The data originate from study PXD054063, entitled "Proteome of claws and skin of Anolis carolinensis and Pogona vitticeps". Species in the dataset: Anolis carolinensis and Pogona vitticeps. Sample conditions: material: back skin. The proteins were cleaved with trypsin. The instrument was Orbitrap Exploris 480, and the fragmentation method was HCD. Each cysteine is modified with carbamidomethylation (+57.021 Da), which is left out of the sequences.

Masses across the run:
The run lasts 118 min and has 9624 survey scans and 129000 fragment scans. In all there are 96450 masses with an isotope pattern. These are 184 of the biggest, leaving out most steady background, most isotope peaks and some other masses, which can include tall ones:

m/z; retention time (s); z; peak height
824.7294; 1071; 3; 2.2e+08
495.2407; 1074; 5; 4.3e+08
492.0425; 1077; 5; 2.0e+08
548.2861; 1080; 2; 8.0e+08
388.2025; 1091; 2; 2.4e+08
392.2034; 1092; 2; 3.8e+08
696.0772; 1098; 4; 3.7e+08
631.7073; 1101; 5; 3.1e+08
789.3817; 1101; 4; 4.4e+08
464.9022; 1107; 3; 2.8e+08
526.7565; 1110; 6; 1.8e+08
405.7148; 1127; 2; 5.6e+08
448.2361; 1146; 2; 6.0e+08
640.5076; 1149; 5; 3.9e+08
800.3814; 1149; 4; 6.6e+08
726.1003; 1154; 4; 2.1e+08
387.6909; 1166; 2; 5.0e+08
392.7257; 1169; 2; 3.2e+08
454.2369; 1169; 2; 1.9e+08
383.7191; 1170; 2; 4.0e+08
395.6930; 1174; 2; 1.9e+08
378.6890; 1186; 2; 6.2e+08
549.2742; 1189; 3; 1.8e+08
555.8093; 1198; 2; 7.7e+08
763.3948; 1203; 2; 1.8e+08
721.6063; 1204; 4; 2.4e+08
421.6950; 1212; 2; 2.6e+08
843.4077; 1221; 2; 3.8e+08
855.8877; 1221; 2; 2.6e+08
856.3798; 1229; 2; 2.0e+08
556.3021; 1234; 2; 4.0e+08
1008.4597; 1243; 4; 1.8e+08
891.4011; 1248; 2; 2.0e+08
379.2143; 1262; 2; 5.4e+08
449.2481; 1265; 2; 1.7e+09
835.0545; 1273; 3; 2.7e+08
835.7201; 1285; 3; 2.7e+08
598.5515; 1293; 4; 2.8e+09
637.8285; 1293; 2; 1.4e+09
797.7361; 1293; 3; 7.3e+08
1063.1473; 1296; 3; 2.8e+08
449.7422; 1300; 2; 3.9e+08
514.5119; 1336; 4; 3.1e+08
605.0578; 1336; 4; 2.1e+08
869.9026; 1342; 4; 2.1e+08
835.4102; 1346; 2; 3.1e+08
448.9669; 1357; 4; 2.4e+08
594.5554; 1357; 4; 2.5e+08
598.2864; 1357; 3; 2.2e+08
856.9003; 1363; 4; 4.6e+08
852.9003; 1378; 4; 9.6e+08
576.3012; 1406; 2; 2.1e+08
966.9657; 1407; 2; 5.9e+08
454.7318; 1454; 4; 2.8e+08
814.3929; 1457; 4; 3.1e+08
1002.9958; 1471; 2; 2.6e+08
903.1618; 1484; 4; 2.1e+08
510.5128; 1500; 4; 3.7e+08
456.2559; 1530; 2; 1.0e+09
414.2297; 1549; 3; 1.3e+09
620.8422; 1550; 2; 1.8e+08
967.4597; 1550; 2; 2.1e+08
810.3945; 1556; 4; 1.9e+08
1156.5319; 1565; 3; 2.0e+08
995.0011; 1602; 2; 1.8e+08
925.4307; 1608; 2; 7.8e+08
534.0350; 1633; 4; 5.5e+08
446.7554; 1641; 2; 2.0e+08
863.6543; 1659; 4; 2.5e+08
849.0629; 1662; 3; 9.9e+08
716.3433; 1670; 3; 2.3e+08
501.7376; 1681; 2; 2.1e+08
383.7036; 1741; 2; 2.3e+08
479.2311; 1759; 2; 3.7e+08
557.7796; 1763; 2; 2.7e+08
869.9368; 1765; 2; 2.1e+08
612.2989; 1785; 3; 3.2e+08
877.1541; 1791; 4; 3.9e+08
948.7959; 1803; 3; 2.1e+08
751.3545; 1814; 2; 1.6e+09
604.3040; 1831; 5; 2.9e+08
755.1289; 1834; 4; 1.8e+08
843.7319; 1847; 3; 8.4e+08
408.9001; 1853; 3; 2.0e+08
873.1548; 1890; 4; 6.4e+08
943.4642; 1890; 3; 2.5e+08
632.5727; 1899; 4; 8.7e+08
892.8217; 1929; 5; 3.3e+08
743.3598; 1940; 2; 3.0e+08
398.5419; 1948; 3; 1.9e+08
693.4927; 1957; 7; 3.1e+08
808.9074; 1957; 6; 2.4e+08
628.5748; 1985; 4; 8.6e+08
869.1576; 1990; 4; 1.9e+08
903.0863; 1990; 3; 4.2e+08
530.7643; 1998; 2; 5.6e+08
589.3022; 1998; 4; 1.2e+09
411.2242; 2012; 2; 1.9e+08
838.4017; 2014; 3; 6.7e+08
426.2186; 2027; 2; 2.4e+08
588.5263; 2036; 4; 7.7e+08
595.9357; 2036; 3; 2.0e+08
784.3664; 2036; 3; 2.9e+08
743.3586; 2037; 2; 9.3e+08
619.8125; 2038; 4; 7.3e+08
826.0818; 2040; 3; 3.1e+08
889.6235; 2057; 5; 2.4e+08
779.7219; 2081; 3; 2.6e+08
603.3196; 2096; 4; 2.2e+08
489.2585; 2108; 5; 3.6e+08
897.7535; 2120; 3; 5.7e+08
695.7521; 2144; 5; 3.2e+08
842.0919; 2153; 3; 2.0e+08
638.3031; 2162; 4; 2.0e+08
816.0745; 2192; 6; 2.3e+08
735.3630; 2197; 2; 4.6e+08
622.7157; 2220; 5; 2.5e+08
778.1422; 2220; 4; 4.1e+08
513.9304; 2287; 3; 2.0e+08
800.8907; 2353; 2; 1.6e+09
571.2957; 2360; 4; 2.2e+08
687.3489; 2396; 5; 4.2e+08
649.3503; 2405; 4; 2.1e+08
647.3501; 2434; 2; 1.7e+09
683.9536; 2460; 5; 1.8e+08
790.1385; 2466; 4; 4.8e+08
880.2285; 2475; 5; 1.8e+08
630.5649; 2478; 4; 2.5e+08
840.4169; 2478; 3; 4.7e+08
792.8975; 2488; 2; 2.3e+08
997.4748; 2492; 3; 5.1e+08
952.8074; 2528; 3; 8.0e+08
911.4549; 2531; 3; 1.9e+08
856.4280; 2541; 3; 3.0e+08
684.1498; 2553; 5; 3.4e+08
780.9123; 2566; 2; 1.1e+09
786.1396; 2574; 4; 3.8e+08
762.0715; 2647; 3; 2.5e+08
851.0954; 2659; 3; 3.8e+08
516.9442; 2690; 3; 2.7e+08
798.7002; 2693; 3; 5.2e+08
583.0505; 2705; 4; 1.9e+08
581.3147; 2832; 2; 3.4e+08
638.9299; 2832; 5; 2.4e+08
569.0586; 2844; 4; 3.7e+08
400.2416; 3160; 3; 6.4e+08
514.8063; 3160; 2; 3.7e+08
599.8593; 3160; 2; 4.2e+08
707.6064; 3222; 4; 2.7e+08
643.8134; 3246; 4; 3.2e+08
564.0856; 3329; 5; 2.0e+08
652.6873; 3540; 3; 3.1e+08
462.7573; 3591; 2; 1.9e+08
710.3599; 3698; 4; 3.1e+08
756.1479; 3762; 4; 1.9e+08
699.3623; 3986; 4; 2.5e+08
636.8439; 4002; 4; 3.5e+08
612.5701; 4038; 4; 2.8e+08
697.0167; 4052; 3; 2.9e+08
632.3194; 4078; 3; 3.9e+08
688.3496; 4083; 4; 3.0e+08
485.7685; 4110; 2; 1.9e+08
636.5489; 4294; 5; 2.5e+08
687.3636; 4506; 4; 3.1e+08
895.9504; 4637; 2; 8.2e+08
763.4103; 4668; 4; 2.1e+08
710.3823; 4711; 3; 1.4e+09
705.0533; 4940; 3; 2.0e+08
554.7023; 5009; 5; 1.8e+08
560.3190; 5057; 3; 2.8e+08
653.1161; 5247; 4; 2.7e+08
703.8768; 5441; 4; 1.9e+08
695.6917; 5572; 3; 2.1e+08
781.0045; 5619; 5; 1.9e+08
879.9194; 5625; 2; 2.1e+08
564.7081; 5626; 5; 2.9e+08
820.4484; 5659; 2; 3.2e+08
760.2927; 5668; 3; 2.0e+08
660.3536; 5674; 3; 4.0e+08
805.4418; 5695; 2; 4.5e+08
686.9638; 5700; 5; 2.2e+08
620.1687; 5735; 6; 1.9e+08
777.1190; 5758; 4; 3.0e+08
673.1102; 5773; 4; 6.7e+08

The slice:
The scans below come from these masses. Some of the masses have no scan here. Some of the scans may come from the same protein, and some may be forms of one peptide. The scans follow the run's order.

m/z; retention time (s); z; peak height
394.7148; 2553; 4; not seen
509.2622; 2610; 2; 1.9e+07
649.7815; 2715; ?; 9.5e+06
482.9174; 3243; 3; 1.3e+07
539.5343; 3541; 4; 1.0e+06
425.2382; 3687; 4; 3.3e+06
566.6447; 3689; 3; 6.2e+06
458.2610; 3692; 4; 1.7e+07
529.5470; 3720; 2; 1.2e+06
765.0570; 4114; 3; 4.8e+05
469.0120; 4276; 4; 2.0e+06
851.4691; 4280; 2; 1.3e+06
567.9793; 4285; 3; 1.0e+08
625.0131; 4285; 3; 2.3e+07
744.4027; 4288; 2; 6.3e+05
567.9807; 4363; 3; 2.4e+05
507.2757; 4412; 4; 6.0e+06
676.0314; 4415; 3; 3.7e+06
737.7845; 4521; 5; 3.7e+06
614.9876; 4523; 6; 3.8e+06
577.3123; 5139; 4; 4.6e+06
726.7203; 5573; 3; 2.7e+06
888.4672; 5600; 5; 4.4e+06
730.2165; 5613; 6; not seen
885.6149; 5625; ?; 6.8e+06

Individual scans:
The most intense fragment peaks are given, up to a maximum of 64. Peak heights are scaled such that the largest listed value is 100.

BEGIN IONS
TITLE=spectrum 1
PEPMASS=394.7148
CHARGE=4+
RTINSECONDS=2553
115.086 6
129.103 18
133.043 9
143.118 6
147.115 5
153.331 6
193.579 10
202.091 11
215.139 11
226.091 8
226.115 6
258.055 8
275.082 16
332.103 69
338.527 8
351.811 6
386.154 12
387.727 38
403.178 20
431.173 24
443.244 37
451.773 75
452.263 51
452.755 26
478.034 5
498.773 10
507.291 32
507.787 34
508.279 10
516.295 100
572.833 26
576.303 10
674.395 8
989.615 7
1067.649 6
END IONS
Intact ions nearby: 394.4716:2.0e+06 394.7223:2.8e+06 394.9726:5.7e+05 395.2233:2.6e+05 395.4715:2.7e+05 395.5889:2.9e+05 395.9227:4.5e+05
Likeliest peptide: CNGVLEGIRICRK as its M+1 isotope [0.99]
Labelled peaks:
| m/z | ion |
|---|---|
| 129.103 | y1-H2O+ |
| 133.043 | a1+ |
| 147.115 | y1+ |
| 258.055 | b2-NH3+ |
| 275.082 | b2+ |
| 332.103 | b3+ |
| 403.178 | a4+ |
| 431.173 | b4+ |
| 451.773 | y7++ |
| 507.291 | y8-H2O++ |
| 507.787 | y8-NH3++ |
| 516.295 | y8++ |
| 572.833 | y9++ |

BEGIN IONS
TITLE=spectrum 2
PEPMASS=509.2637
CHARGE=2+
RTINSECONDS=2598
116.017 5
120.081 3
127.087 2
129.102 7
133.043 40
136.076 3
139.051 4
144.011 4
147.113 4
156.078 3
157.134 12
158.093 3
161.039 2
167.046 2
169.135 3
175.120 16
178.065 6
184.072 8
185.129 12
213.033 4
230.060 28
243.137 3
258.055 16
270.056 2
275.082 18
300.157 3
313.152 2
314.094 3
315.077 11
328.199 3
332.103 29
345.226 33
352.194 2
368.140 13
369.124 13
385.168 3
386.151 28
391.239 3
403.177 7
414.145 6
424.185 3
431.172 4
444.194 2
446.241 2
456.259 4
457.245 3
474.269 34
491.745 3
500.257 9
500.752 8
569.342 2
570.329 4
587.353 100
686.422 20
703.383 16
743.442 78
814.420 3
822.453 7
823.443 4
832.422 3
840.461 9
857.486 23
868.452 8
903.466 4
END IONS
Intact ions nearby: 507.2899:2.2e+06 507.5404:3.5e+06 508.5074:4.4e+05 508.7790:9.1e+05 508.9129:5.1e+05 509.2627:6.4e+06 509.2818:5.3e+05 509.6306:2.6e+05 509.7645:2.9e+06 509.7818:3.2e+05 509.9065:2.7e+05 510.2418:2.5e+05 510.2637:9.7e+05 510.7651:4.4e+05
Likeliest peptide: CNGVLEGIR [0.99]
Labelled peaks:
| m/z | ion |
|---|---|
| 133.043 | a1+ |
| 158.093 | y1-NH3+ |
| 175.120 | y1+ |
| 258.055 | b2-NH3+ |
| 275.082 | b2+ |
| 300.157 | int LEG |
| 314.094 | b3-H2O+ |
| 315.077 | b3-NH3+ |
| 328.199 | y3-NH3+ |
| 332.103 | b3+ |
| 345.226 | y3+ |
| 403.177 | a4+ |
| 414.145 | b4-NH3+ |
| 431.172 | b4+ |
| 456.259 | y4-H2O+ |
| 457.245 | y4-NH3+ |
| 474.269 | y4+ |
| 500.257 | prec-H2O++ |
| 500.752 | prec-NH3++ |
| 569.342 | y5-H2O+ |
| 570.329 | y5-NH3+ |
| 587.353 | y5+ |
| 686.422 | y6+ |
| 743.442 | y7+ |
| 840.461 | y8-NH3+ |
| 857.486 | y8+ |

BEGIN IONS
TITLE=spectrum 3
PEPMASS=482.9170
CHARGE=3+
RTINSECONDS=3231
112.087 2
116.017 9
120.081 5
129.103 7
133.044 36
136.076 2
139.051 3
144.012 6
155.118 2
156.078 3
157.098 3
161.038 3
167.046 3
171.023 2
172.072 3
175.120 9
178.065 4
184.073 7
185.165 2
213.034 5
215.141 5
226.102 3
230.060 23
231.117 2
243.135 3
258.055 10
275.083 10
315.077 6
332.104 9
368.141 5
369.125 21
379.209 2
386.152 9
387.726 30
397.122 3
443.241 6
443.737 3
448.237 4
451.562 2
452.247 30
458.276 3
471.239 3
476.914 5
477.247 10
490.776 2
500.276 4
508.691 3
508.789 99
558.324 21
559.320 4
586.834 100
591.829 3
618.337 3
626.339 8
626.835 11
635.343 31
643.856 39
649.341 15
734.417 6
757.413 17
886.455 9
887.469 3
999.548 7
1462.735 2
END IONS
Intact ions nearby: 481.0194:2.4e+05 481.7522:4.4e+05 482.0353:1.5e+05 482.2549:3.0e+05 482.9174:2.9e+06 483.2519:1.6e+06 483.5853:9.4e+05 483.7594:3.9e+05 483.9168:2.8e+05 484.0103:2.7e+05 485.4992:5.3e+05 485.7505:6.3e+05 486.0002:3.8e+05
Relative to scan 2, the neutral mass is about 429.22 Da heavier. Recurring here: that scan's b2+, b3+ and y1+.
Likeliest peptide: CNGVLEGIRICR [0.99]
Labelled peaks:
| m/z | ion |
|---|---|
| 112.087 | R-NH3 immonium |
| 129.103 | int GV-CO |
| 133.044 | a1+ |
| 157.098 | int GV |
| 172.072 | int NG |
| 175.120 | y1+ |
| 215.141 | int LE-CO |
| 243.135 | int LE |
| 258.055 | b2-NH3+ |
| 275.083 | b2+ |
| 315.077 | b3-NH3+ |
| 332.104 | b3+ |
| 379.209 | y6-NH3++ |
| 387.726 | y6++ |
| 443.241 | y7-H2O++ |
| 443.737 | y7-NH3++ |
| 448.237 | y3+ |
| 452.247 | y7++ |
| 476.914 | prec-H2O+++ |
| 500.276 | y8-NH3++ |
| 508.789 | y8++ |
| 558.324 | y9++ |
| 586.834 | y10++ |
| 635.343 | y11-NH3++ |
| 643.856 | y11++ |
| 757.413 | y6-NH3+ |
| 886.455 | y7-NH3+ |
| 999.548 | y8-NH3+ |

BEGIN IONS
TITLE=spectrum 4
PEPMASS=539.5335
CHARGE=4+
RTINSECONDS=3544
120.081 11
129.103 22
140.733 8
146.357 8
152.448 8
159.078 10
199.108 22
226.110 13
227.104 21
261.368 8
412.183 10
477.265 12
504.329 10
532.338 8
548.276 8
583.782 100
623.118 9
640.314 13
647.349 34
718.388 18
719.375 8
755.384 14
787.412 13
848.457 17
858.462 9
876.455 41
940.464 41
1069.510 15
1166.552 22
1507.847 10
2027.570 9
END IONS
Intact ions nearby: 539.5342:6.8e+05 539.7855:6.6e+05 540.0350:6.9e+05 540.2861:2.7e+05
Likeliest peptide: YRVLN[Deamidated]ASAIPEGQFMDSKK [0.90]
Labelled peaks:
| m/z | ion |
|---|---|
| 120.081 | F immonium |
| 129.103 | y1-H2O+ |
| 159.078 | int AS |
| 199.108 | int PE-CO |
| 227.104 | int PE |
| 412.183 | int PEGQ |
| 477.265 | y4+ |
| 583.782 | y10++ |
| 640.314 | y11++ |
| 647.349 | b5+ |
| 718.388 | b6+ |
| 755.384 | y6+ |
| 787.412 | b7-H2O+ |
| 848.457 | a8+ |
| 858.462 | b8-H2O+ |
| 876.455 | b8+ |
| 940.464 | y8+ |
| 1069.510 | y9+ |
| 1166.552 | y10+ |

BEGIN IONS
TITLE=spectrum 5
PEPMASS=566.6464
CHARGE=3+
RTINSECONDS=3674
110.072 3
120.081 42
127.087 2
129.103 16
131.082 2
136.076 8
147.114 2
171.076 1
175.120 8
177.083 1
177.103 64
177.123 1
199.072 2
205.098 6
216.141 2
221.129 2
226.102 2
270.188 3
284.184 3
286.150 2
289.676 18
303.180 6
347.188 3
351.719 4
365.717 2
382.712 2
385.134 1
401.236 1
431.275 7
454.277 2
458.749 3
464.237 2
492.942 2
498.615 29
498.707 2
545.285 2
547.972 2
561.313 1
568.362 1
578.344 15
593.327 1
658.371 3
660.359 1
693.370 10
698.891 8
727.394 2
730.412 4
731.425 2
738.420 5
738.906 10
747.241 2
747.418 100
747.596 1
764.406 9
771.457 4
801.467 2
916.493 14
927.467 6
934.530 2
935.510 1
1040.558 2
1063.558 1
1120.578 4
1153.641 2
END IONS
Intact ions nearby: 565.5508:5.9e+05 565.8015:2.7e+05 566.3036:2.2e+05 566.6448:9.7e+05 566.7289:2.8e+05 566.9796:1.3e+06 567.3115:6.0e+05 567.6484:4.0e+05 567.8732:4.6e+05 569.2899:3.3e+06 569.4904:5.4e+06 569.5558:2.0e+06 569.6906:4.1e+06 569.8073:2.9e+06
Likeliest peptide: GFPSRILYADFKQR [0.99]
Labelled peaks:
| m/z | ion |
|---|---|
| 120.081 | F immonium |
| 136.076 | Y immonium |
| 175.120 | y1+ |
| 177.103 | a2+ |
| 205.098 | b2+ |
| 216.141 | y3++ |
| 286.150 | y2-NH3+ |
| 289.676 | y4++ |
| 303.180 | y2+ |
| 347.188 | y5++ |
| 382.712 | y6++ |
| 431.275 | y3+ |
| 454.277 | int PSRI |
| 464.237 | y7++ |
| 498.615 | y12+++ |
| 545.285 | b5+ |
| 561.313 | y4-NH3+ |
| 578.344 | y4+ |
| 658.371 | b6+ |
| 693.370 | y5+ |
| 698.891 | y11++ |
| 738.420 | y12-H2O++ |
| 738.906 | y12-NH3++ |
| 747.418 | y12++ |
| 764.406 | y6+ |
| 771.457 | b7+ |
| 927.467 | y7+ |
| 1040.558 | y8+ |
| 1120.578 | b10+ |
| 1153.641 | y9+ |

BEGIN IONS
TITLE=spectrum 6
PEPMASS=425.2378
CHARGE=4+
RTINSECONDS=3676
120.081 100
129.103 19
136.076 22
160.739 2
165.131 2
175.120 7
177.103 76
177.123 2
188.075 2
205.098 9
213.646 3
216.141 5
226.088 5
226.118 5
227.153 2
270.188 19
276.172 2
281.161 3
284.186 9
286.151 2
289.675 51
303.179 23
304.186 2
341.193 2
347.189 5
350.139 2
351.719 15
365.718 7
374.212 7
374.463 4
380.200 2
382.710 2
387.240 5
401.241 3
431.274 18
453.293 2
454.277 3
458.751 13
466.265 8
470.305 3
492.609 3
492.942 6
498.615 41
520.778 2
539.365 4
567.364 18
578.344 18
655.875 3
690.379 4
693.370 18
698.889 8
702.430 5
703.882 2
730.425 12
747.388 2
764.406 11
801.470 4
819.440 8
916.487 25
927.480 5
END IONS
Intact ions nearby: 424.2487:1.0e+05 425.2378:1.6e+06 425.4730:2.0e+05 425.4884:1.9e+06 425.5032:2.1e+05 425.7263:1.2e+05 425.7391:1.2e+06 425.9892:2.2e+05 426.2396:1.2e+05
The same neutral mass as scan 5, in a different charge state and at about the same time. Recurring here: scan 5's y4++, y5+, y5++, y6+, y6++, y7+, y11++ and y12+++.
Likeliest peptide: GFPSRILYADFKQR [0.99]
Labelled peaks:
| m/z | ion |
|---|---|
| 120.081 | F immonium |
| 136.076 | Y immonium |
| 175.120 | y1+ |
| 177.103 | a2+ |
| 205.098 | b2+ |
| 216.141 | y3++ |
| 276.172 | int FK |
| 281.161 | y4-NH3++ |
| 286.151 | y2-NH3+ |
| 289.675 | y4++ |
| 303.179 | y2+ |
| 341.193 | int PSR |
| 347.189 | y5++ |
| 350.139 | int YAD |
| 374.212 | y12++++ |
| 374.463 | y12++++ M+1 |
| 382.710 | y6++ |
| 431.274 | y3+ |
| 454.277 | int PSRI |
| 466.265 | y11+++ |
| 498.615 | y12+++ |
| 520.778 | y8++ |
| 567.364 | int PSRIL |
| 578.344 | y4+ |
| 690.379 | y11-NH3++ |
| 693.370 | y5+ |
| 698.889 | y11++ |
| 730.425 | int PSRILY |
| 747.388 | y6-NH3+ |
| 764.406 | y6+ |
| 927.480 | y7+ |

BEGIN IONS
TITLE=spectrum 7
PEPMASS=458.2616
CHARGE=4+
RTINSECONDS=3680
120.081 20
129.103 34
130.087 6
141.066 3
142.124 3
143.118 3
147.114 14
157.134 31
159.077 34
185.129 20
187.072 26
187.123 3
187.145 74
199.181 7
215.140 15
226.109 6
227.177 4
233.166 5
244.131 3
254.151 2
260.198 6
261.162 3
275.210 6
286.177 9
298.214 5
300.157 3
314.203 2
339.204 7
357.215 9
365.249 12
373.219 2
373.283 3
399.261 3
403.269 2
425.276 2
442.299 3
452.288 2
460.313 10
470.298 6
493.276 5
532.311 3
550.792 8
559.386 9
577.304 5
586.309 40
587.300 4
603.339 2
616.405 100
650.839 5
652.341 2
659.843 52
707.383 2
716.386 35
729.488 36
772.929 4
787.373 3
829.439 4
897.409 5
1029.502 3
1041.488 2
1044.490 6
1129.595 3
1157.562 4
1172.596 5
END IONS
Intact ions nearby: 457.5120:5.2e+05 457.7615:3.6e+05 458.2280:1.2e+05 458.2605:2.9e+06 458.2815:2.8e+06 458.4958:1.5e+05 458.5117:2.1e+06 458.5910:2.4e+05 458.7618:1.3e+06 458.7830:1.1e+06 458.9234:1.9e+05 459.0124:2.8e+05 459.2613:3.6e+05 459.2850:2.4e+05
Likeliest peptide: TLALLFADRPAEEGAKK [0.99]
Labelled peaks:
| m/z | ion |
|---|---|
| 120.081 | F immonium |
| 129.103 | y1-H2O+ |
| 130.087 | y1-NH3+ |
| 147.114 | y1+ |
| 157.134 | int LA-CO |
| 159.077 | int AD-CO |
| 185.129 | int LA |
| 187.072 | int AD |
| 187.145 | a2+ |
| 199.181 | int LL-CO |
| 215.140 | b2+ |
| 227.177 | int LL |
| 233.166 | int LF-CO |
| 261.162 | int LF |
| 275.210 | y2+ |
| 286.177 | b3+ |
| 298.214 | int LAL |
| 399.261 | b4+ |
| 403.269 | y4+ |
| 493.276 | y9++ |
| 532.311 | y5+ |
| 550.792 | y10++ |
| 577.304 | y11-H2O++ |
| 586.309 | y11++ |
| 650.839 | y12-H2O++ |
| 659.843 | y12++ |
| 707.383 | y13-H2O++ |
| 716.386 | y13++ |
| 772.929 | y14++ |
| 829.439 | y8+ |

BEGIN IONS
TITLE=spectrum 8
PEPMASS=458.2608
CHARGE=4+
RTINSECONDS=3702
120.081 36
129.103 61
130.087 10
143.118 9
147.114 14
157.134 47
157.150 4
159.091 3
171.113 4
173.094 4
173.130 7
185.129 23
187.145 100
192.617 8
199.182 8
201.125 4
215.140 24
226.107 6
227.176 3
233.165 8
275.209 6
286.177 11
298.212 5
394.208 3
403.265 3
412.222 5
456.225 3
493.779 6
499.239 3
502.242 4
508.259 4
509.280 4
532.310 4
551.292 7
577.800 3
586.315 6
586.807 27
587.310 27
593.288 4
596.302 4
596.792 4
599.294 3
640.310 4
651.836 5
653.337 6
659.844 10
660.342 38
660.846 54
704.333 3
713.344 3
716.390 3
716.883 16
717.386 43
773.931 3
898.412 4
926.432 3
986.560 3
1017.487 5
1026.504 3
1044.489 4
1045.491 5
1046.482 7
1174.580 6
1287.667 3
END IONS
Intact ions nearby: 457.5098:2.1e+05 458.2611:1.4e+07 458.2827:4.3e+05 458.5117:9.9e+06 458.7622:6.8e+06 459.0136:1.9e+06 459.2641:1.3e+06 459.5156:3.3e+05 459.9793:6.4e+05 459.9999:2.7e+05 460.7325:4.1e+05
The same precursor as scan 7 and at about the same time. Shared peaks include that scan's b3+, y1+, y2+, y4+, y5+, y11++, y12++ and y13++.
Likeliest peptide: TLALLFADRPAEEGAKK [0.99]
Labelled peaks:
| m/z | ion |
|---|---|
| 120.081 | F immonium |
| 129.103 | y1-H2O+ |
| 130.087 | y1-NH3+ |
| 147.114 | y1+ |
| 187.145 | a2+ |
| 215.140 | b2+ |
| 275.209 | y2+ |
| 286.177 | b3+ |
| 298.212 | int LAL |
| 403.265 | y4+ |
| 532.310 | y5+ |
| 577.800 | y11-NH3++ |
| 586.315 | y11++ |
| 659.844 | y12++ |
| 716.390 | y13++ |

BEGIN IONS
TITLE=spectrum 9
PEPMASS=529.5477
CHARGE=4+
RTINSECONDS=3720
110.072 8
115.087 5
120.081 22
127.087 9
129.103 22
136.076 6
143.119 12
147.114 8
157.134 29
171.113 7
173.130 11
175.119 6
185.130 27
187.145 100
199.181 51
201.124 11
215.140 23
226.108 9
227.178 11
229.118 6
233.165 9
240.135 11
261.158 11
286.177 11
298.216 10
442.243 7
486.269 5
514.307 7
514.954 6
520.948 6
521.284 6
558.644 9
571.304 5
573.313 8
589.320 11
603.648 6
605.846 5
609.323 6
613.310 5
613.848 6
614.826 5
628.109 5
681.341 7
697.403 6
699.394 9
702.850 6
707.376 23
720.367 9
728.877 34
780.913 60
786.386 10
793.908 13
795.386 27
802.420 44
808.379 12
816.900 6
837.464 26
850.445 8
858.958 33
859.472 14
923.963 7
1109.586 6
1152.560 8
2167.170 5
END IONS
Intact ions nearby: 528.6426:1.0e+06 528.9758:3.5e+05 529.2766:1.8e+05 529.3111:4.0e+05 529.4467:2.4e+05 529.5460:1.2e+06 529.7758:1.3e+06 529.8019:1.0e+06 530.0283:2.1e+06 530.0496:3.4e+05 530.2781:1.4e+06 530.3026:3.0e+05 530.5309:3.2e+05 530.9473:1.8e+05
Likeliest peptide: no peptide assigned

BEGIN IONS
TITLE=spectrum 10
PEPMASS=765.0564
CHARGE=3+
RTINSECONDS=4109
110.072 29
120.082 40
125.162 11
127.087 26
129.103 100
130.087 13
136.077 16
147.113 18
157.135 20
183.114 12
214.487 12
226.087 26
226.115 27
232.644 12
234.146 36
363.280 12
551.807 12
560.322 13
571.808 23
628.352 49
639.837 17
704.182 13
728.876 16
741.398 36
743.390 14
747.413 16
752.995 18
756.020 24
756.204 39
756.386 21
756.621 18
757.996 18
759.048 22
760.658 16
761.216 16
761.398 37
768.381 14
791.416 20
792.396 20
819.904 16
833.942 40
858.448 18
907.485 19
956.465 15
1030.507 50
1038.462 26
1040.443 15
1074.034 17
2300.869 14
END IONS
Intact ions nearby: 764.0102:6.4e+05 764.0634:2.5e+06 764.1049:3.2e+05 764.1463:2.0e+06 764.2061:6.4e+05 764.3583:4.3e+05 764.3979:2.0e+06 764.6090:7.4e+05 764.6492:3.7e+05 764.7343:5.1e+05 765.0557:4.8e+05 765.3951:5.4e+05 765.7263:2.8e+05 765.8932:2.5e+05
Likeliest peptide: [Gln->pyro-Glu]-QRYRVLNASAIPEGQFMDSK [0.90]
Labelled peaks:
| m/z | ion |
|---|---|
| 120.082 | F immonium |
| 129.103 | y1-H2O+ |
| 130.087 | y1-NH3+ |
| 136.077 | Y immonium |
| 147.113 | y1+ |
| 234.146 | y2+ |
| 571.808 | b10++ |
| 628.352 | b11++ |
| 741.398 | b13++ |
| 759.048 | prec-H2O+++ |
| 761.398 | b14-NH3++ |
| 833.942 | b15++ |
| 907.485 | b16++ |
| 1030.507 | b18++ |
| 1038.462 | y9+ |
| 1074.034 | b19++ |

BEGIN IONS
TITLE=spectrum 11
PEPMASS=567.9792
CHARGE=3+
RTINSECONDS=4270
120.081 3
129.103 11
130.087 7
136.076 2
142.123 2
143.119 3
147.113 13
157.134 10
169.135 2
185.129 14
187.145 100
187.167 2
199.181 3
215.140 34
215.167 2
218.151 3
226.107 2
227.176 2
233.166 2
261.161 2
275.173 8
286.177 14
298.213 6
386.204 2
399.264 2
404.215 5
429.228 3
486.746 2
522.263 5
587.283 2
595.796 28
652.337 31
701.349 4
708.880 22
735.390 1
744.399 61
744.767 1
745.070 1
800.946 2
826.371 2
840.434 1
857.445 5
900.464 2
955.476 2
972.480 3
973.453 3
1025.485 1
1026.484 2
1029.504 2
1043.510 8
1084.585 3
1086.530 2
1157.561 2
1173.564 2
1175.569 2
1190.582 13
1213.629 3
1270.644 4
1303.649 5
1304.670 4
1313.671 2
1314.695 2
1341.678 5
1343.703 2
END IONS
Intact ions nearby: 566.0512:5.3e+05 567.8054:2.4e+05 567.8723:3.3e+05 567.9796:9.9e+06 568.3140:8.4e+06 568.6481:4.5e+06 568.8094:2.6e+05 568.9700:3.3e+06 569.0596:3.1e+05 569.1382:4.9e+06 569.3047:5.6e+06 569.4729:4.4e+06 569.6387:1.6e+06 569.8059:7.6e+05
Relative to scan 8, this peptide measures about 128.10 Da lighter. Shared peaks include that scan's b2+, b3+ and y1+. Moved by the same mass, divided by the ion's charge: scan 8's y4+ to 275.173 (y3+ here), y5+ to 404.215 (y4+ here), y11++ to 522.263 (y10++ here), y12++ to 595.796 (y11++ here), y13++ to 652.337 (y12++ here).
Likeliest peptide: TLALLFADRPAEEGAK [0.99]
Labelled peaks:
| m/z | ion |
|---|---|
| 120.081 | F immonium |
| 129.103 | y1-H2O+ |
| 130.087 | y1-NH3+ |
| 147.113 | y1+ |
| 157.134 | int LA-CO |
| 185.129 | int LA |
| 187.145 | a2+ |
| 199.181 | int LL-CO |
| 215.140 | b2+ |
| 218.151 | y2+ |
| 227.176 | int LL |
| 233.166 | int LF-CO |
| 261.161 | int LF |
| 275.173 | y3+ |
| 286.177 | b3+ |
| 298.213 | int LAL |
| 386.204 | y4-H2O+ |
| 399.264 | b4+ |
| 404.215 | y4+ |
| 429.228 | y8++ |
| 486.746 | y9++ |
| 522.263 | y10++ |
| 587.283 | y11-NH3++ |
| 595.796 | y11++ |
| 652.337 | y12++ |
| 701.349 | y7+ |
| 708.880 | y13++ |
| 735.390 | y14-H2O++ |
| 744.399 | y14++ |
| 800.946 | y15++ |
| 840.434 | y8-NH3+ |
| 857.445 | y8+ |
| 972.480 | y9+ |
| 1026.484 | y10-NH3+ |
| 1043.510 | y10+ |
| 1173.564 | y11-NH3+ |
| 1190.582 | y11+ |

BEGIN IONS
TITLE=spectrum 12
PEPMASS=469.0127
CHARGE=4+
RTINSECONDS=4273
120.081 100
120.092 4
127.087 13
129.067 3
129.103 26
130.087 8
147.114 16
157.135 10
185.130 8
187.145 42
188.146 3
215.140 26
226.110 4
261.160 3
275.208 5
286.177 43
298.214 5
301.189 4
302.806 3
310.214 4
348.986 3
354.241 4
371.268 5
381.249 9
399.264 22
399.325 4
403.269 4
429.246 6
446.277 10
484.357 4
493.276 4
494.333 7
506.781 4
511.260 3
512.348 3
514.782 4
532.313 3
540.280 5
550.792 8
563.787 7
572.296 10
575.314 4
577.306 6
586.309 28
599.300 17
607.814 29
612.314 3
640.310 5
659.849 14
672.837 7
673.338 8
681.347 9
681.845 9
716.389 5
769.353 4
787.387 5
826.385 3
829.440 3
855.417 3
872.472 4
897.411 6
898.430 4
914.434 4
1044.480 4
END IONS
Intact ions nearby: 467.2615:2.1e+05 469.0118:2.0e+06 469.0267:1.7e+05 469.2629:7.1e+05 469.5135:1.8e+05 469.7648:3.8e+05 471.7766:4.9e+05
Likeliest peptide: none found

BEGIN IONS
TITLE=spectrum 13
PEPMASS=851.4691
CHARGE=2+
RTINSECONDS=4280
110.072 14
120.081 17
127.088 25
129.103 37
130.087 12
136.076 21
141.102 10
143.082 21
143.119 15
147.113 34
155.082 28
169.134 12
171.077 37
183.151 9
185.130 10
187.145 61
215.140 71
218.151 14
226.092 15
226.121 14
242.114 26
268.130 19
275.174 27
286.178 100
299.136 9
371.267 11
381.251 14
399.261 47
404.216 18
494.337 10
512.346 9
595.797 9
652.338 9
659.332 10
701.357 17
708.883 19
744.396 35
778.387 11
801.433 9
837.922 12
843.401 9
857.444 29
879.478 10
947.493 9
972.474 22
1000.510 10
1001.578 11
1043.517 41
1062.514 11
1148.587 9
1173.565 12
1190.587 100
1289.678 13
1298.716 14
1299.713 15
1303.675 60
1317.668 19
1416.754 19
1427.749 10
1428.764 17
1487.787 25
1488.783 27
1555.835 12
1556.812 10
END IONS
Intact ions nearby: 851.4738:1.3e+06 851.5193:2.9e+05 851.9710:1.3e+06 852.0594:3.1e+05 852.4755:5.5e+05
The same neutral mass as scan 11, in a different charge state and at about the same time. Shared peaks include scan 11's y8+, y9+, y10+, y11+, y11++, y12++, y13++ and y14++.
Likeliest peptide: TLALLFADRPAEEGAK [0.99]
Labelled peaks:
| m/z | ion |
|---|---|
| 120.081 | F immonium |
| 129.103 | y1-H2O+ |
| 130.087 | y1-NH3+ |
| 147.113 | y1+ |
| 185.130 | int LA |
| 187.145 | a2+ |
| 215.140 | b2+ |
| 218.151 | y2+ |
| 275.174 | y3+ |
| 286.178 | b3+ |
| 371.267 | a4+ |
| 381.251 | b4-H2O+ |
| 399.261 | b4+ |
| 404.216 | y4+ |
| 494.337 | b5-H2O+ |
| 512.346 | b5+ |
| 595.797 | y11++ |
| 652.338 | y12++ |
| 701.357 | y7+ |
| 708.883 | y13++ |
| 744.396 | y14++ |
| 857.444 | y8+ |
| 972.474 | y9+ |
| 1001.578 | b9+ |
| 1043.517 | y10+ |
| 1173.565 | y11-NH3+ |
| 1190.587 | y11+ |
| 1298.716 | b12+ |
| 1299.713 | b12+ M+1 |
| 1303.675 | y12+ |
| 1416.754 | y13+ |
| 1427.749 | b13+ |
| 1428.764 | b13+ M+1 |
| 1487.787 | y14+ |
| 1488.783 | y14+ M+1 |

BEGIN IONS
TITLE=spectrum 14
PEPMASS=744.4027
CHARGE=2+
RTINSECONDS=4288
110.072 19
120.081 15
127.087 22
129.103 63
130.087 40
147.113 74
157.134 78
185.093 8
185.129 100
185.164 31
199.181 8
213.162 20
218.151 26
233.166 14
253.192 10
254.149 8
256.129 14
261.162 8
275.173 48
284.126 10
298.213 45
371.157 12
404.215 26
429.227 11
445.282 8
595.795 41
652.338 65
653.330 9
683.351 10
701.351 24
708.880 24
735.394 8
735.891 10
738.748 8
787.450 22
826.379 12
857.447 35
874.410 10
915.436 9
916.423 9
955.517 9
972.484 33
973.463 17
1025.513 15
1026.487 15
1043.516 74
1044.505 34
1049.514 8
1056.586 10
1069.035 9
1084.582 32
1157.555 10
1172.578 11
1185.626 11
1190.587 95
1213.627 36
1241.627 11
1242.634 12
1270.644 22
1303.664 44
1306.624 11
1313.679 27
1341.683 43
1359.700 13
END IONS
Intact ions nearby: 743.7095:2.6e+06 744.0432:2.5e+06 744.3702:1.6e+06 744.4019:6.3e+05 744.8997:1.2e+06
Relative to scan 11, this peptide measures about 214.12 Da lighter. Shared peaks include scan 11's y8+, y8++, y9+, y10+, y11+, y11++, y12++ and y13++.
Likeliest peptide: ALLFADRPAEEGAK [0.99]
Labelled peaks:
| m/z | ion |
|---|---|
| 120.081 | F immonium |
| 129.103 | y1-H2O+ |
| 130.087 | y1-NH3+ |
| 147.113 | y1+ |
| 157.134 | a2+ |
| 185.129 | b2+ |
| 218.151 | y2+ |
| 233.166 | int LF-CO |
| 261.162 | int LF |
| 275.173 | y3+ |
| 298.213 | b3+ |
| 404.215 | y4+ |
| 429.227 | y8++ |
| 445.282 | b4+ |
| 595.795 | y11++ |
| 652.338 | y12++ |
| 701.351 | y7+ |
| 708.880 | y13++ |
| 735.394 | prec-H2O++ |
| 735.891 | prec-NH3++ |
| 787.450 | b7+ |
| 857.447 | y8+ |
| 972.484 | y9+ |
| 1025.513 | y10-H2O+ |
| 1026.487 | y10-NH3+ |
| 1043.516 | y10+ |
| 1056.586 | a10+ |
| 1084.582 | b10+ |
| 1172.578 | y11-H2O+ |
| 1185.626 | a11+ |
| 1190.587 | y11+ |
| 1213.627 | b11+ |
| 1270.644 | b12+ |
| 1303.664 | y12+ |
| 1341.683 | b13+ |

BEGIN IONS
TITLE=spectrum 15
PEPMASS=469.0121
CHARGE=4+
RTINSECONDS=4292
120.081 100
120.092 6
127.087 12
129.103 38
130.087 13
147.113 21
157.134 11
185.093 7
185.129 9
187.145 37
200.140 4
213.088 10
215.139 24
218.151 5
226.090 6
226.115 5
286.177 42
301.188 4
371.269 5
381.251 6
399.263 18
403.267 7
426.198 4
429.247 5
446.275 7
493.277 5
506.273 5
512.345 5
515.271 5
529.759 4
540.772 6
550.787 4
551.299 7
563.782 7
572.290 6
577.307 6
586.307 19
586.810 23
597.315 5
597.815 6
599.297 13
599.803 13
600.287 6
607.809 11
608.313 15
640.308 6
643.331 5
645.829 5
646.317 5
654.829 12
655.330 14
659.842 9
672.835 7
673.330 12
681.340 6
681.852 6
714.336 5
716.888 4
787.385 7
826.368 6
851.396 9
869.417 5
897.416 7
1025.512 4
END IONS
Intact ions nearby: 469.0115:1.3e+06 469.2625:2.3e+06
Against scan 7, this peptide measures about 43.00 Da heavier. Shared peaks include that scan's b2+, b3+, b4+ and y1+. Shifted by that mass, divided by the ion's charge: scan 7's y4+ to 446.275, y10++ to 572.290, y11++ to 607.809, y12++ to 681.340.
Likeliest peptide: TLALLFADRPAEEGAK[Carbamyl]K [0.70]; none of these [0.30]
Labelled peaks:
| m/z | ion |
|---|---|
| 120.081 | F immonium |
| 129.103 | y1-H2O+ |
| 130.087 | y1-NH3+ |
| 147.113 | y1+ |
| 157.134 | int LA-CO |
| 185.129 | int LA |
| 187.145 | a2+ |
| 215.139 | b2+ |
| 286.177 | b3+ |
| 301.188 | y2-NH3+ |
| 371.269 | a4+ |
| 381.251 | b4-H2O+ |
| 399.263 | b4+ |
| 429.247 | y4-NH3+ |
| 446.275 | y4+ |
| 506.273 | y9-NH3++ |
| 512.345 | b5+ |
| 563.782 | y10-NH3++ |
| 572.290 | y10++ |
| 599.297 | y11-NH3++ |
| 599.803 | y11-NH3++ M+1 |
| 607.809 | y11++ |
| 608.313 | y11++ M+1 |
| 672.835 | y12-NH3++ |
| 681.340 | y12++ |

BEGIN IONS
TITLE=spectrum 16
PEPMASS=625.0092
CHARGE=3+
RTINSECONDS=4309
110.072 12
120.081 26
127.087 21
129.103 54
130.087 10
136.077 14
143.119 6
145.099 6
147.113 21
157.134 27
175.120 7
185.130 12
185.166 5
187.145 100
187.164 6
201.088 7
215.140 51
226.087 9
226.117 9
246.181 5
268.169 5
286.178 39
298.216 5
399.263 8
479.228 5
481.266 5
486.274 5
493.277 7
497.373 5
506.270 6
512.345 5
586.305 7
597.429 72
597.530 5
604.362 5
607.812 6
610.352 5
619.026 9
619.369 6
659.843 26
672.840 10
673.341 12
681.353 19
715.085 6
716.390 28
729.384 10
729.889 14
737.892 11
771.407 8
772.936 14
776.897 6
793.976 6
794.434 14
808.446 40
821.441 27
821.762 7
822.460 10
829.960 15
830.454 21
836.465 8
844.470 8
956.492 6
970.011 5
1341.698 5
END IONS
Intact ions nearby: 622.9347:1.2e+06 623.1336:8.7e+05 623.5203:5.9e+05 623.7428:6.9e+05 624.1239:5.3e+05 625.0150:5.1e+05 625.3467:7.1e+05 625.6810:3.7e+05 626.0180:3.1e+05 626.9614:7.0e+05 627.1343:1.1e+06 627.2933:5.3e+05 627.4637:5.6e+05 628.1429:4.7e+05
Likeliest peptide: unassigned

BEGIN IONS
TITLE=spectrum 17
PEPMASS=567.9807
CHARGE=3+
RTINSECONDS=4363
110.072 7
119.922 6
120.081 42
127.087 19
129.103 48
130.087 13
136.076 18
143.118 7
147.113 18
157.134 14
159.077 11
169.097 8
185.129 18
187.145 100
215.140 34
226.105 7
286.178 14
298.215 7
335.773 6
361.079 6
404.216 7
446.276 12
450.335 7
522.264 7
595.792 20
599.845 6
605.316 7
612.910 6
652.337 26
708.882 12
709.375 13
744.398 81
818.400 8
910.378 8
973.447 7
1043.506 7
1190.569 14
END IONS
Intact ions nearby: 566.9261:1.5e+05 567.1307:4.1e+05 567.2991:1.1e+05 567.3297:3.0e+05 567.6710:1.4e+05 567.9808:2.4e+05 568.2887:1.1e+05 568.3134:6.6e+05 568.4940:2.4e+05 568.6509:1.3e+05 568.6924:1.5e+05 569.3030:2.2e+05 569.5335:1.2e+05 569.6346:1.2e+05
Same neutral mass as scan 13, at another charge. Shared peaks include scan 13's y1+, y4+, y10+, y11+, y11++, y12++, y13++ and y14++.
Likeliest peptide: TLALLFADRPAEEGAK [0.90]
Labelled peaks:
| m/z | ion |
|---|---|
| 120.081 | F immonium |
| 129.103 | y1-H2O+ |
| 130.087 | y1-NH3+ |
| 147.113 | y1+ |
| 157.134 | int LA-CO |
| 169.097 | int PA |
| 185.129 | int LA |
| 187.145 | a2+ |
| 215.140 | b2+ |
| 286.178 | b3+ |
| 298.215 | int LAL |
| 404.216 | y4+ |
| 522.264 | y10++ |
| 595.792 | y11++ |
| 652.337 | y12++ |
| 708.882 | y13++ |
| 744.398 | y14++ |
| 1043.506 | y10+ |
| 1190.569 | y11+ |

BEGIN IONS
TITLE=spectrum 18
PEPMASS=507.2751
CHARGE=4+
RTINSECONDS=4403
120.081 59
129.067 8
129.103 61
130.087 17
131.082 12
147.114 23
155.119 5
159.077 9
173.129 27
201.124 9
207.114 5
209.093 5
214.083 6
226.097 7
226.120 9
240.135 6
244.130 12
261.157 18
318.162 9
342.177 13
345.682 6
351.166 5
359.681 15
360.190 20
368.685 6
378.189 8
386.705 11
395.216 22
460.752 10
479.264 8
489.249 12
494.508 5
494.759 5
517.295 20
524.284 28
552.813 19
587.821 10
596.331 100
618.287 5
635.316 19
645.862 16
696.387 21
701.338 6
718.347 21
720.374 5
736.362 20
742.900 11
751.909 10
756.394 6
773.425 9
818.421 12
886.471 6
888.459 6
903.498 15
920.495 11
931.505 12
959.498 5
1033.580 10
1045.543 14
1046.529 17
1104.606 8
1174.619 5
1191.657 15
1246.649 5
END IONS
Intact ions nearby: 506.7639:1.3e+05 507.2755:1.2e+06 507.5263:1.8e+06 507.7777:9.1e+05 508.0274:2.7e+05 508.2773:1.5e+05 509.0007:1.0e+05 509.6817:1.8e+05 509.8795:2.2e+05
Likeliest peptide: KGSSFQTVSALFRENLNK [0.99]
Labelled peaks:
| m/z | ion |
|---|---|
| 120.081 | F immonium |
| 129.103 | y1-H2O+ |
| 130.087 | y1-NH3+ |
| 131.082 | y2++ |
| 147.114 | y1+ |
| 159.077 | int SA |
| 173.129 | int TV-CO |
| 201.124 | int TV |
| 244.130 | y2-NH3+ |
| 261.157 | y2+ |
| 318.162 | b6++ |
| 342.177 | b4-H2O+ |
| 359.681 | b7-H2O++ |
| 360.190 | b4+ |
| 368.685 | b7++ |
| 460.752 | y7++ |
| 489.249 | b5-H2O+ |
| 517.295 | y8++ |
| 552.813 | y9++ |
| 587.821 | y10-NH3++ |
| 596.331 | y10++ |
| 618.287 | b6-NH3+ |
| 635.316 | b6+ |
| 645.862 | y11++ |
| 696.387 | y12++ |
| 718.347 | b7-H2O+ |
| 736.362 | b7+ |
| 751.909 | y13-NH3++ |
| 756.394 | y6-NH3+ |
| 773.425 | y6+ |
| 818.421 | b15-NH3++ |
| 920.495 | y7+ |
| 1033.580 | y8+ |
| 1104.606 | y9+ |
| 1174.619 | y10-NH3+ |
| 1191.657 | y10+ |

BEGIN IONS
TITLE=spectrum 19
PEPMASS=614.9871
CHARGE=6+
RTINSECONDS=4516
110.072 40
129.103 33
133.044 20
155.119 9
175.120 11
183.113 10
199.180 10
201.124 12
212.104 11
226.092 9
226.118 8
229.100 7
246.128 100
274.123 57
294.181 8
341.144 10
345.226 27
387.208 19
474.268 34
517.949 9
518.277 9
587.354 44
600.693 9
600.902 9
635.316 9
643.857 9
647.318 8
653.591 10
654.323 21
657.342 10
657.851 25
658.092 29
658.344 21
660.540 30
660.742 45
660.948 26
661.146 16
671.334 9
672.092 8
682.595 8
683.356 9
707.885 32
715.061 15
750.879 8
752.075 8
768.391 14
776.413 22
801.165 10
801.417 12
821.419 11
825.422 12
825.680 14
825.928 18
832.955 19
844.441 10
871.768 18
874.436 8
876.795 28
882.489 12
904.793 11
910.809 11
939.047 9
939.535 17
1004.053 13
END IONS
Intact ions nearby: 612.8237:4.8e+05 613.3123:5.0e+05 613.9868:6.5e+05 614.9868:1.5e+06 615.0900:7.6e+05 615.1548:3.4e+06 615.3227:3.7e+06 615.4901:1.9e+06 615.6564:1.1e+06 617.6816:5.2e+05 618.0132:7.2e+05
Against scan 2, the neutral mass is about 2667.37 Da heavier. Recurring here: that scan's y1+, y3+, y4+ and y5+.
Likeliest peptide: CLIPNETKTPGAMEHELVLHQLRCNGVLEGIR [0.99]
Labelled peaks:
| m/z | ion |
|---|---|
| 110.072 | H immonium |
| 133.044 | a1+ |
| 175.120 | y1+ |
| 212.104 | int PN |
| 226.118 | int PGA |
| 246.128 | a2+ |
| 274.123 | b2+ |
| 294.181 | y5++ |
| 341.144 | int PNE |
| 345.226 | y3+ |
| 387.208 | b3+ |
| 474.268 | y4+ |
| 517.949 | y13+++ |
| 587.354 | y5+ |
| 643.857 | y11++ |
| 671.334 | int PNETKT |
| 707.885 | y12++ |
| 715.061 | y18+++ |
| 776.413 | y13++ |
| 825.422 | y21+++ |
| 832.955 | y14++ |
| 844.441 | y22+++ |
| 876.795 | y23+++ |
| 882.489 | y15++ |
| 939.047 | y16++ |

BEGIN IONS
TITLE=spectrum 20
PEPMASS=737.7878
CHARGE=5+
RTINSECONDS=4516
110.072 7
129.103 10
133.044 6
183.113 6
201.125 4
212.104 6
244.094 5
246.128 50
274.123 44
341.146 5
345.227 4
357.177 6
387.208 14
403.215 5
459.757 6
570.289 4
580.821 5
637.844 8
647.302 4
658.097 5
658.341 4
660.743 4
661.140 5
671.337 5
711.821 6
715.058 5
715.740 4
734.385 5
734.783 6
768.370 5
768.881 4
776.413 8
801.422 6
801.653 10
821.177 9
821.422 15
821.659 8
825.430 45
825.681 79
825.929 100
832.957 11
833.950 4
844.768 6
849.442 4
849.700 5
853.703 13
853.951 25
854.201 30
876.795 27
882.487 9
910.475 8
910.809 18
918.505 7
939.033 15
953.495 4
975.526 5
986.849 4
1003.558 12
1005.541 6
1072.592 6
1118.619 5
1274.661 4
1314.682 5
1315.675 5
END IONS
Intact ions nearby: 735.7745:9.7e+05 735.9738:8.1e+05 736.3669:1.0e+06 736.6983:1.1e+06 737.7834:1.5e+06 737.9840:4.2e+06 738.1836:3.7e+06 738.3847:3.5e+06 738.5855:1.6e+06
Same neutral mass as scan 19, in a different charge state and at about the same time. The peaks in common include that scan's y3+, y13++, y14++, y15++, y16++, y18+++, y21+++ and y23+++.
Likeliest peptide: CLIPNETKTPGAMEHELVLHQLRCNGVLEGIR [0.90]
Labelled peaks:
| m/z | ion |
|---|---|
| 110.072 | H immonium |
| 133.044 | a1+ |
| 246.128 | a2+ |
| 274.123 | b2+ |
| 341.146 | int PNE |
| 345.227 | y3+ |
| 387.208 | b3+ |
| 570.289 | int PNETK |
| 671.337 | int PNETKT |
| 715.058 | y18+++ |
| 734.385 | prec-NH3^5 |
| 776.413 | y13++ |
| 825.430 | y21+++ |
| 832.957 | y14++ |
| 876.795 | y23+++ |
| 882.487 | y15++ |
| 910.475 | y24+++ |
| 910.809 | y24+++ M+1 |
| 939.033 | y16++ |
| 986.849 | y26+++ |
| 1003.558 | y17++ |
| 1314.682 | y23++ |

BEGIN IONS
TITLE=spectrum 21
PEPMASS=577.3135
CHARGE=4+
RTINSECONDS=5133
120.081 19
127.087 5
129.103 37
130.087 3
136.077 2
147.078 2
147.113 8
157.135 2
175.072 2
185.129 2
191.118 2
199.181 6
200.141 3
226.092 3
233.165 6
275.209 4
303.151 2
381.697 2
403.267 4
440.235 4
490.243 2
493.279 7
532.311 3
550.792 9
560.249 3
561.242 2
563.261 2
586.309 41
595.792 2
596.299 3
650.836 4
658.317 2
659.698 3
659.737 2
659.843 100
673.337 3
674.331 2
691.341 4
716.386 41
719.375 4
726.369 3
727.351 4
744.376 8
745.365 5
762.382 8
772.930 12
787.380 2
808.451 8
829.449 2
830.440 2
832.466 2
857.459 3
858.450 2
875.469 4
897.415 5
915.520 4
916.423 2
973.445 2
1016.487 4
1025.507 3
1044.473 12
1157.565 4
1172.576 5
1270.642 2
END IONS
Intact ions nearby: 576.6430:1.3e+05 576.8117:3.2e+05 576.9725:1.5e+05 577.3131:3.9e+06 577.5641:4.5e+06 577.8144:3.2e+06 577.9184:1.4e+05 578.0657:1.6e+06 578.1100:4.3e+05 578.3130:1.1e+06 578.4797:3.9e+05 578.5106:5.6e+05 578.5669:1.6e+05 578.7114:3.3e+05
Against scan 7, the neutral mass is about 476.21 Da heavier. The peaks in common include scan 7's y5+, y8+, y9++, y10++, y11++, y12++, y13++ and y14++. Shifted by that mass: that scan's b2+ to 691.341 (b6+ here), b3+ to 762.382 (b7+ here), b4+ to 875.469 (b8+ here).
Likeliest peptide: SSMK[Carbamyl]TLALLFADRPAEEGAKK [0.50]; [Carbamyl]-SSMKTLALLFADRPAEEGAKK [0.20]; none of these [0.30]
Positional isomers that this scan does not fully resolve.
Labelled peaks, assuming the first:
| m/z | ion |
|---|---|
| 120.081 | F immonium |
| 129.103 | y1-H2O+ |
| 130.087 | y1-NH3+ |
| 147.078 | a2+ |
| 147.113 | y1+ |
| 157.135 | int LA-CO |
| 175.072 | b2+ |
| 185.129 | int LA |
| 200.141 | int AK |
| 275.209 | y2+ |
| 303.151 | int MK[Carbamyl] |
| 381.697 | b7++ |
| 403.267 | y4+ |
| 440.235 | y12+++ |
| 490.243 | int FADR |
| 493.279 | y9++ |
| 532.311 | y5+ |
| 550.792 | y10++ |
| 560.249 | b5-H2O+ |
| 561.242 | b5-NH3+ |
| 586.309 | y11++ |
| 650.836 | y12-H2O++ |
| 659.843 | y12++ |
| 673.337 | b6-H2O+ |
| 691.341 | b6+ |
| 716.386 | y13++ |
| 744.376 | b7-H2O+ |
| 745.365 | b7-NH3+ |
| 762.382 | b7+ |
| 772.930 | y14++ |
| 808.451 | y15++ |
| 829.449 | y8+ |
| 857.459 | b8-H2O+ |
| 858.450 | b8-NH3+ |
| 875.469 | b8+ |
| 915.520 | y17++ |

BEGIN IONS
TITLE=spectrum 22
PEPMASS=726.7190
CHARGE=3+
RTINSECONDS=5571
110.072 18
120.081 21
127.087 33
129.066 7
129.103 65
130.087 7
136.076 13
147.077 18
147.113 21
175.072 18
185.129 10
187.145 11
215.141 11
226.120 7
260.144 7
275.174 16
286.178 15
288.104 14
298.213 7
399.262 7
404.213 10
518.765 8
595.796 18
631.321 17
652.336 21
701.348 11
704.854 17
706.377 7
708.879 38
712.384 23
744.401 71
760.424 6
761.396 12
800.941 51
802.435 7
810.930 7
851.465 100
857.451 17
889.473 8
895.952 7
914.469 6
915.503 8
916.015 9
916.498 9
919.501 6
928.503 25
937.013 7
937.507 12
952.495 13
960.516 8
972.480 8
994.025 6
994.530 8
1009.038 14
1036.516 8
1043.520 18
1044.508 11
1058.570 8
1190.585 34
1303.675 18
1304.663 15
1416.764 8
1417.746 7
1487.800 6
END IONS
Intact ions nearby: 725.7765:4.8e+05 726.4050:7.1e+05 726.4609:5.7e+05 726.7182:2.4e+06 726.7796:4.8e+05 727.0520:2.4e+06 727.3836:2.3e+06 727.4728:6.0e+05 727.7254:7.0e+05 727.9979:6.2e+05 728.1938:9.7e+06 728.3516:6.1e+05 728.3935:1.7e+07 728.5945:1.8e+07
Compared with scan 13, this peptide measures about 476.21 Da heavier. Shared peaks include scan 13's y11+, y11++, y12+, y12++, y13+, y13++, y14+ and y14++.
Likeliest peptide: SSMK[Carbamyl]TLALLFADRPAEEGAK [0.90]
Labelled peaks:
| m/z | ion |
|---|---|
| 120.081 | F immonium |
| 129.066 | int GA |
| 129.103 | y1-H2O+ |
| 130.087 | y1-NH3+ |
| 147.077 | a2+ |
| 147.113 | y1+ |
| 175.072 | b2+ |
| 185.129 | int LA |
| 187.145 | int TL-CO |
| 215.141 | int TL |
| 275.174 | y3+ |
| 286.178 | int TLA |
| 288.104 | b3-H2O+ |
| 298.213 | int LAL |
| 399.262 | int TLAL |
| 404.213 | y4+ |
| 595.796 | y11++ |
| 652.336 | y12++ |
| 701.348 | y7+ |
| 708.879 | y13++ |
| 744.401 | y14++ |
| 800.941 | y15++ |
| 851.465 | y16++ |
| 857.451 | y8+ |
| 928.503 | y17-NH3++ |
| 937.013 | y17++ |
| 937.507 | y17++ M+1 |
| 952.495 | b17++ |
| 972.480 | y9+ |
| 994.025 | y18-NH3++ |
| 994.530 | y18-NH3++ M+1 |
| 1043.520 | y10+ |
| 1190.585 | y11+ |
| 1303.675 | y12+ |
| 1304.663 | b12-NH3+ |
| 1416.764 | y13+ |
| 1487.800 | y14+ |

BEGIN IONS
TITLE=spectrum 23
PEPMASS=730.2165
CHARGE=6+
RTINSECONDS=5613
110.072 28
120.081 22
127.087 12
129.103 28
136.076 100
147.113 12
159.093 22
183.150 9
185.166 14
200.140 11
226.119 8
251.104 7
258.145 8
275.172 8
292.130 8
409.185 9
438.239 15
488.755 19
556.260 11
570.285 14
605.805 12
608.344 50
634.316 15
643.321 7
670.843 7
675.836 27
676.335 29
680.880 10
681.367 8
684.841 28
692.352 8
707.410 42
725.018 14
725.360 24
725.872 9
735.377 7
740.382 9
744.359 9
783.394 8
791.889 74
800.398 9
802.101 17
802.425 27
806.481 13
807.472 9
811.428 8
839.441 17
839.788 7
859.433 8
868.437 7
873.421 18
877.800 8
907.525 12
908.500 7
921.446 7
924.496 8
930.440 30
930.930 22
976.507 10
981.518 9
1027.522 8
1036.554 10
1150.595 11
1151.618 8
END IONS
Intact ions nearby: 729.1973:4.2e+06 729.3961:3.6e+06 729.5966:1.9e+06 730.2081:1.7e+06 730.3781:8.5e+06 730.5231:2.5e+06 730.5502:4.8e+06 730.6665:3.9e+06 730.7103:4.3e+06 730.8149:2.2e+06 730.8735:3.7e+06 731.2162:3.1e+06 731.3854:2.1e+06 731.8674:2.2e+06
Likeliest peptide: AEAHFALVHYAGTVDYNISGWLDKNKDPLNETVVGLYQK [0.90]
Labelled peaks:
| m/z | ion |
|---|---|
| 110.072 | H immonium |
| 120.081 | F immonium |
| 129.103 | y1-H2O+ |
| 136.076 | Y immonium |
| 147.113 | y1+ |
| 159.093 | W immonium |
| 258.145 | y2-NH3+ |
| 275.172 | y2+ |
| 292.130 | int YQ |
| 409.185 | b4+ |
| 438.239 | y3+ |
| 488.755 | b9++ |
| 556.260 | b5+ |
| 570.285 | b10++ |
| 605.805 | b11++ |
| 608.344 | y5+ |
| 634.316 | b12++ |
| 675.836 | b13-H2O++ |
| 676.335 | b13-H2O++ M+1 |
| 680.880 | y12++ |
| 684.841 | b13++ |
| 707.410 | y6+ |
| 725.360 | b14-H2O++ |
| 740.382 | b7+ |
| 791.889 | b15++ |
| 802.101 | y21+++ |
| 806.481 | y7+ |
| 839.441 | b8+ |
| 839.788 | y22+++ |
| 873.421 | b16++ |
| 877.800 | y23+++ |
| 907.525 | y8+ |
| 921.446 | b17-H2O++ |
| 930.440 | b17++ |
| 976.507 | b9+ |

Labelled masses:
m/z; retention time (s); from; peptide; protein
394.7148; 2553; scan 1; CNGVLEGIRICRK as its M+1 isotope; Myosin-4-like (A0ABM5FMB9)
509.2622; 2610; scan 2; CNGVLEGIR; Myosin-4-like (A0ABM5FMB9)
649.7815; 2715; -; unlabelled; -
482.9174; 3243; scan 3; CNGVLEGIRICR; Myosin-4-like (A0ABM5FMB9)
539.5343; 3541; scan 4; YRVLN[Deamidated]ASAIPEGQFMDSKK; Myosin-4-like (A0ABM5FMB9)
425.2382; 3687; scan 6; GFPSRILYADFKQR; Myosin-4-like (A0ABM5FMB9)
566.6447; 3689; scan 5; GFPSRILYADFKQR; Myosin-4-like (A0ABM5FMB9)
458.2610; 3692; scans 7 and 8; TLALLFADRPAEEGAKK; Myosin-4-like (A0ABM5FMB9)
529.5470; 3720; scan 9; unlabelled; -
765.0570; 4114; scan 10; [Gln->pyro-Glu]-QRYRVLNASAIPEGQFMDSK; Myosin-4-like (A0ABM5FMB9)
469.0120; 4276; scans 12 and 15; TLALLFADRPAEEGAK[Carbamyl]K (uncertain); Myosin-4-like (A0ABM5FMB9), if the peptide is right
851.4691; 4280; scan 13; TLALLFADRPAEEGAK; Myosin-4-like (A0ABM5FMB9)
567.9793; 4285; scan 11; TLALLFADRPAEEGAK; Myosin-4-like (A0ABM5FMB9)
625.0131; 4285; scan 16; unlabelled; -
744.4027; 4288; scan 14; ALLFADRPAEEGAK; Myosin-4-like (A0ABM5FMB9)
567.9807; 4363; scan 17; TLALLFADRPAEEGAK; Myosin-4-like (A0ABM5FMB9)
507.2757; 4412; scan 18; KGSSFQTVSALFRENLNK; Myosin-4-like (A0ABM5FMB9)
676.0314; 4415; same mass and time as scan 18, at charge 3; KGSSFQTVSALFRENLNK; Myosin-4-like (A0ABM5FMB9)
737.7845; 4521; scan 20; CLIPNETKTPGAMEHELVLHQLRCNGVLEGIR; Myosin-4-like (A0ABM5FMB9)
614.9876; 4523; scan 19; CLIPNETKTPGAMEHELVLHQLRCNGVLEGIR; Myosin-4-like (A0ABM5FMB9)
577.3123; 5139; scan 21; SSMK[Carbamyl]TLALLFADRPAEEGAKK (uncertain); Myosin-4-like (A0ABM5FMB9), if the peptide is right
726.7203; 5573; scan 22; SSMK[Carbamyl]TLALLFADRPAEEGAK; Myosin-4-like (A0ABM5FMB9)
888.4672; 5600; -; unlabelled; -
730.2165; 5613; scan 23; AEAHFALVHYAGTVDYNISGWLDKNKDPLNETVVGLYQK; Myosin-4-like (A0ABM5FMB9)
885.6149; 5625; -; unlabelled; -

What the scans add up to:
- Scans 1, 2, 3, 4, 5, 6, 7, 8, 10, 11, 13, 14, 17, 18, 19, 20, 22 and 23: 13 peptides of Myosin-4-like (LOC110075058, A0ABM5FMB9). These scans cover residues 577-636, 641-658 and 673-741 of its 1936 residues. Scans 15 and 21 may belong here too.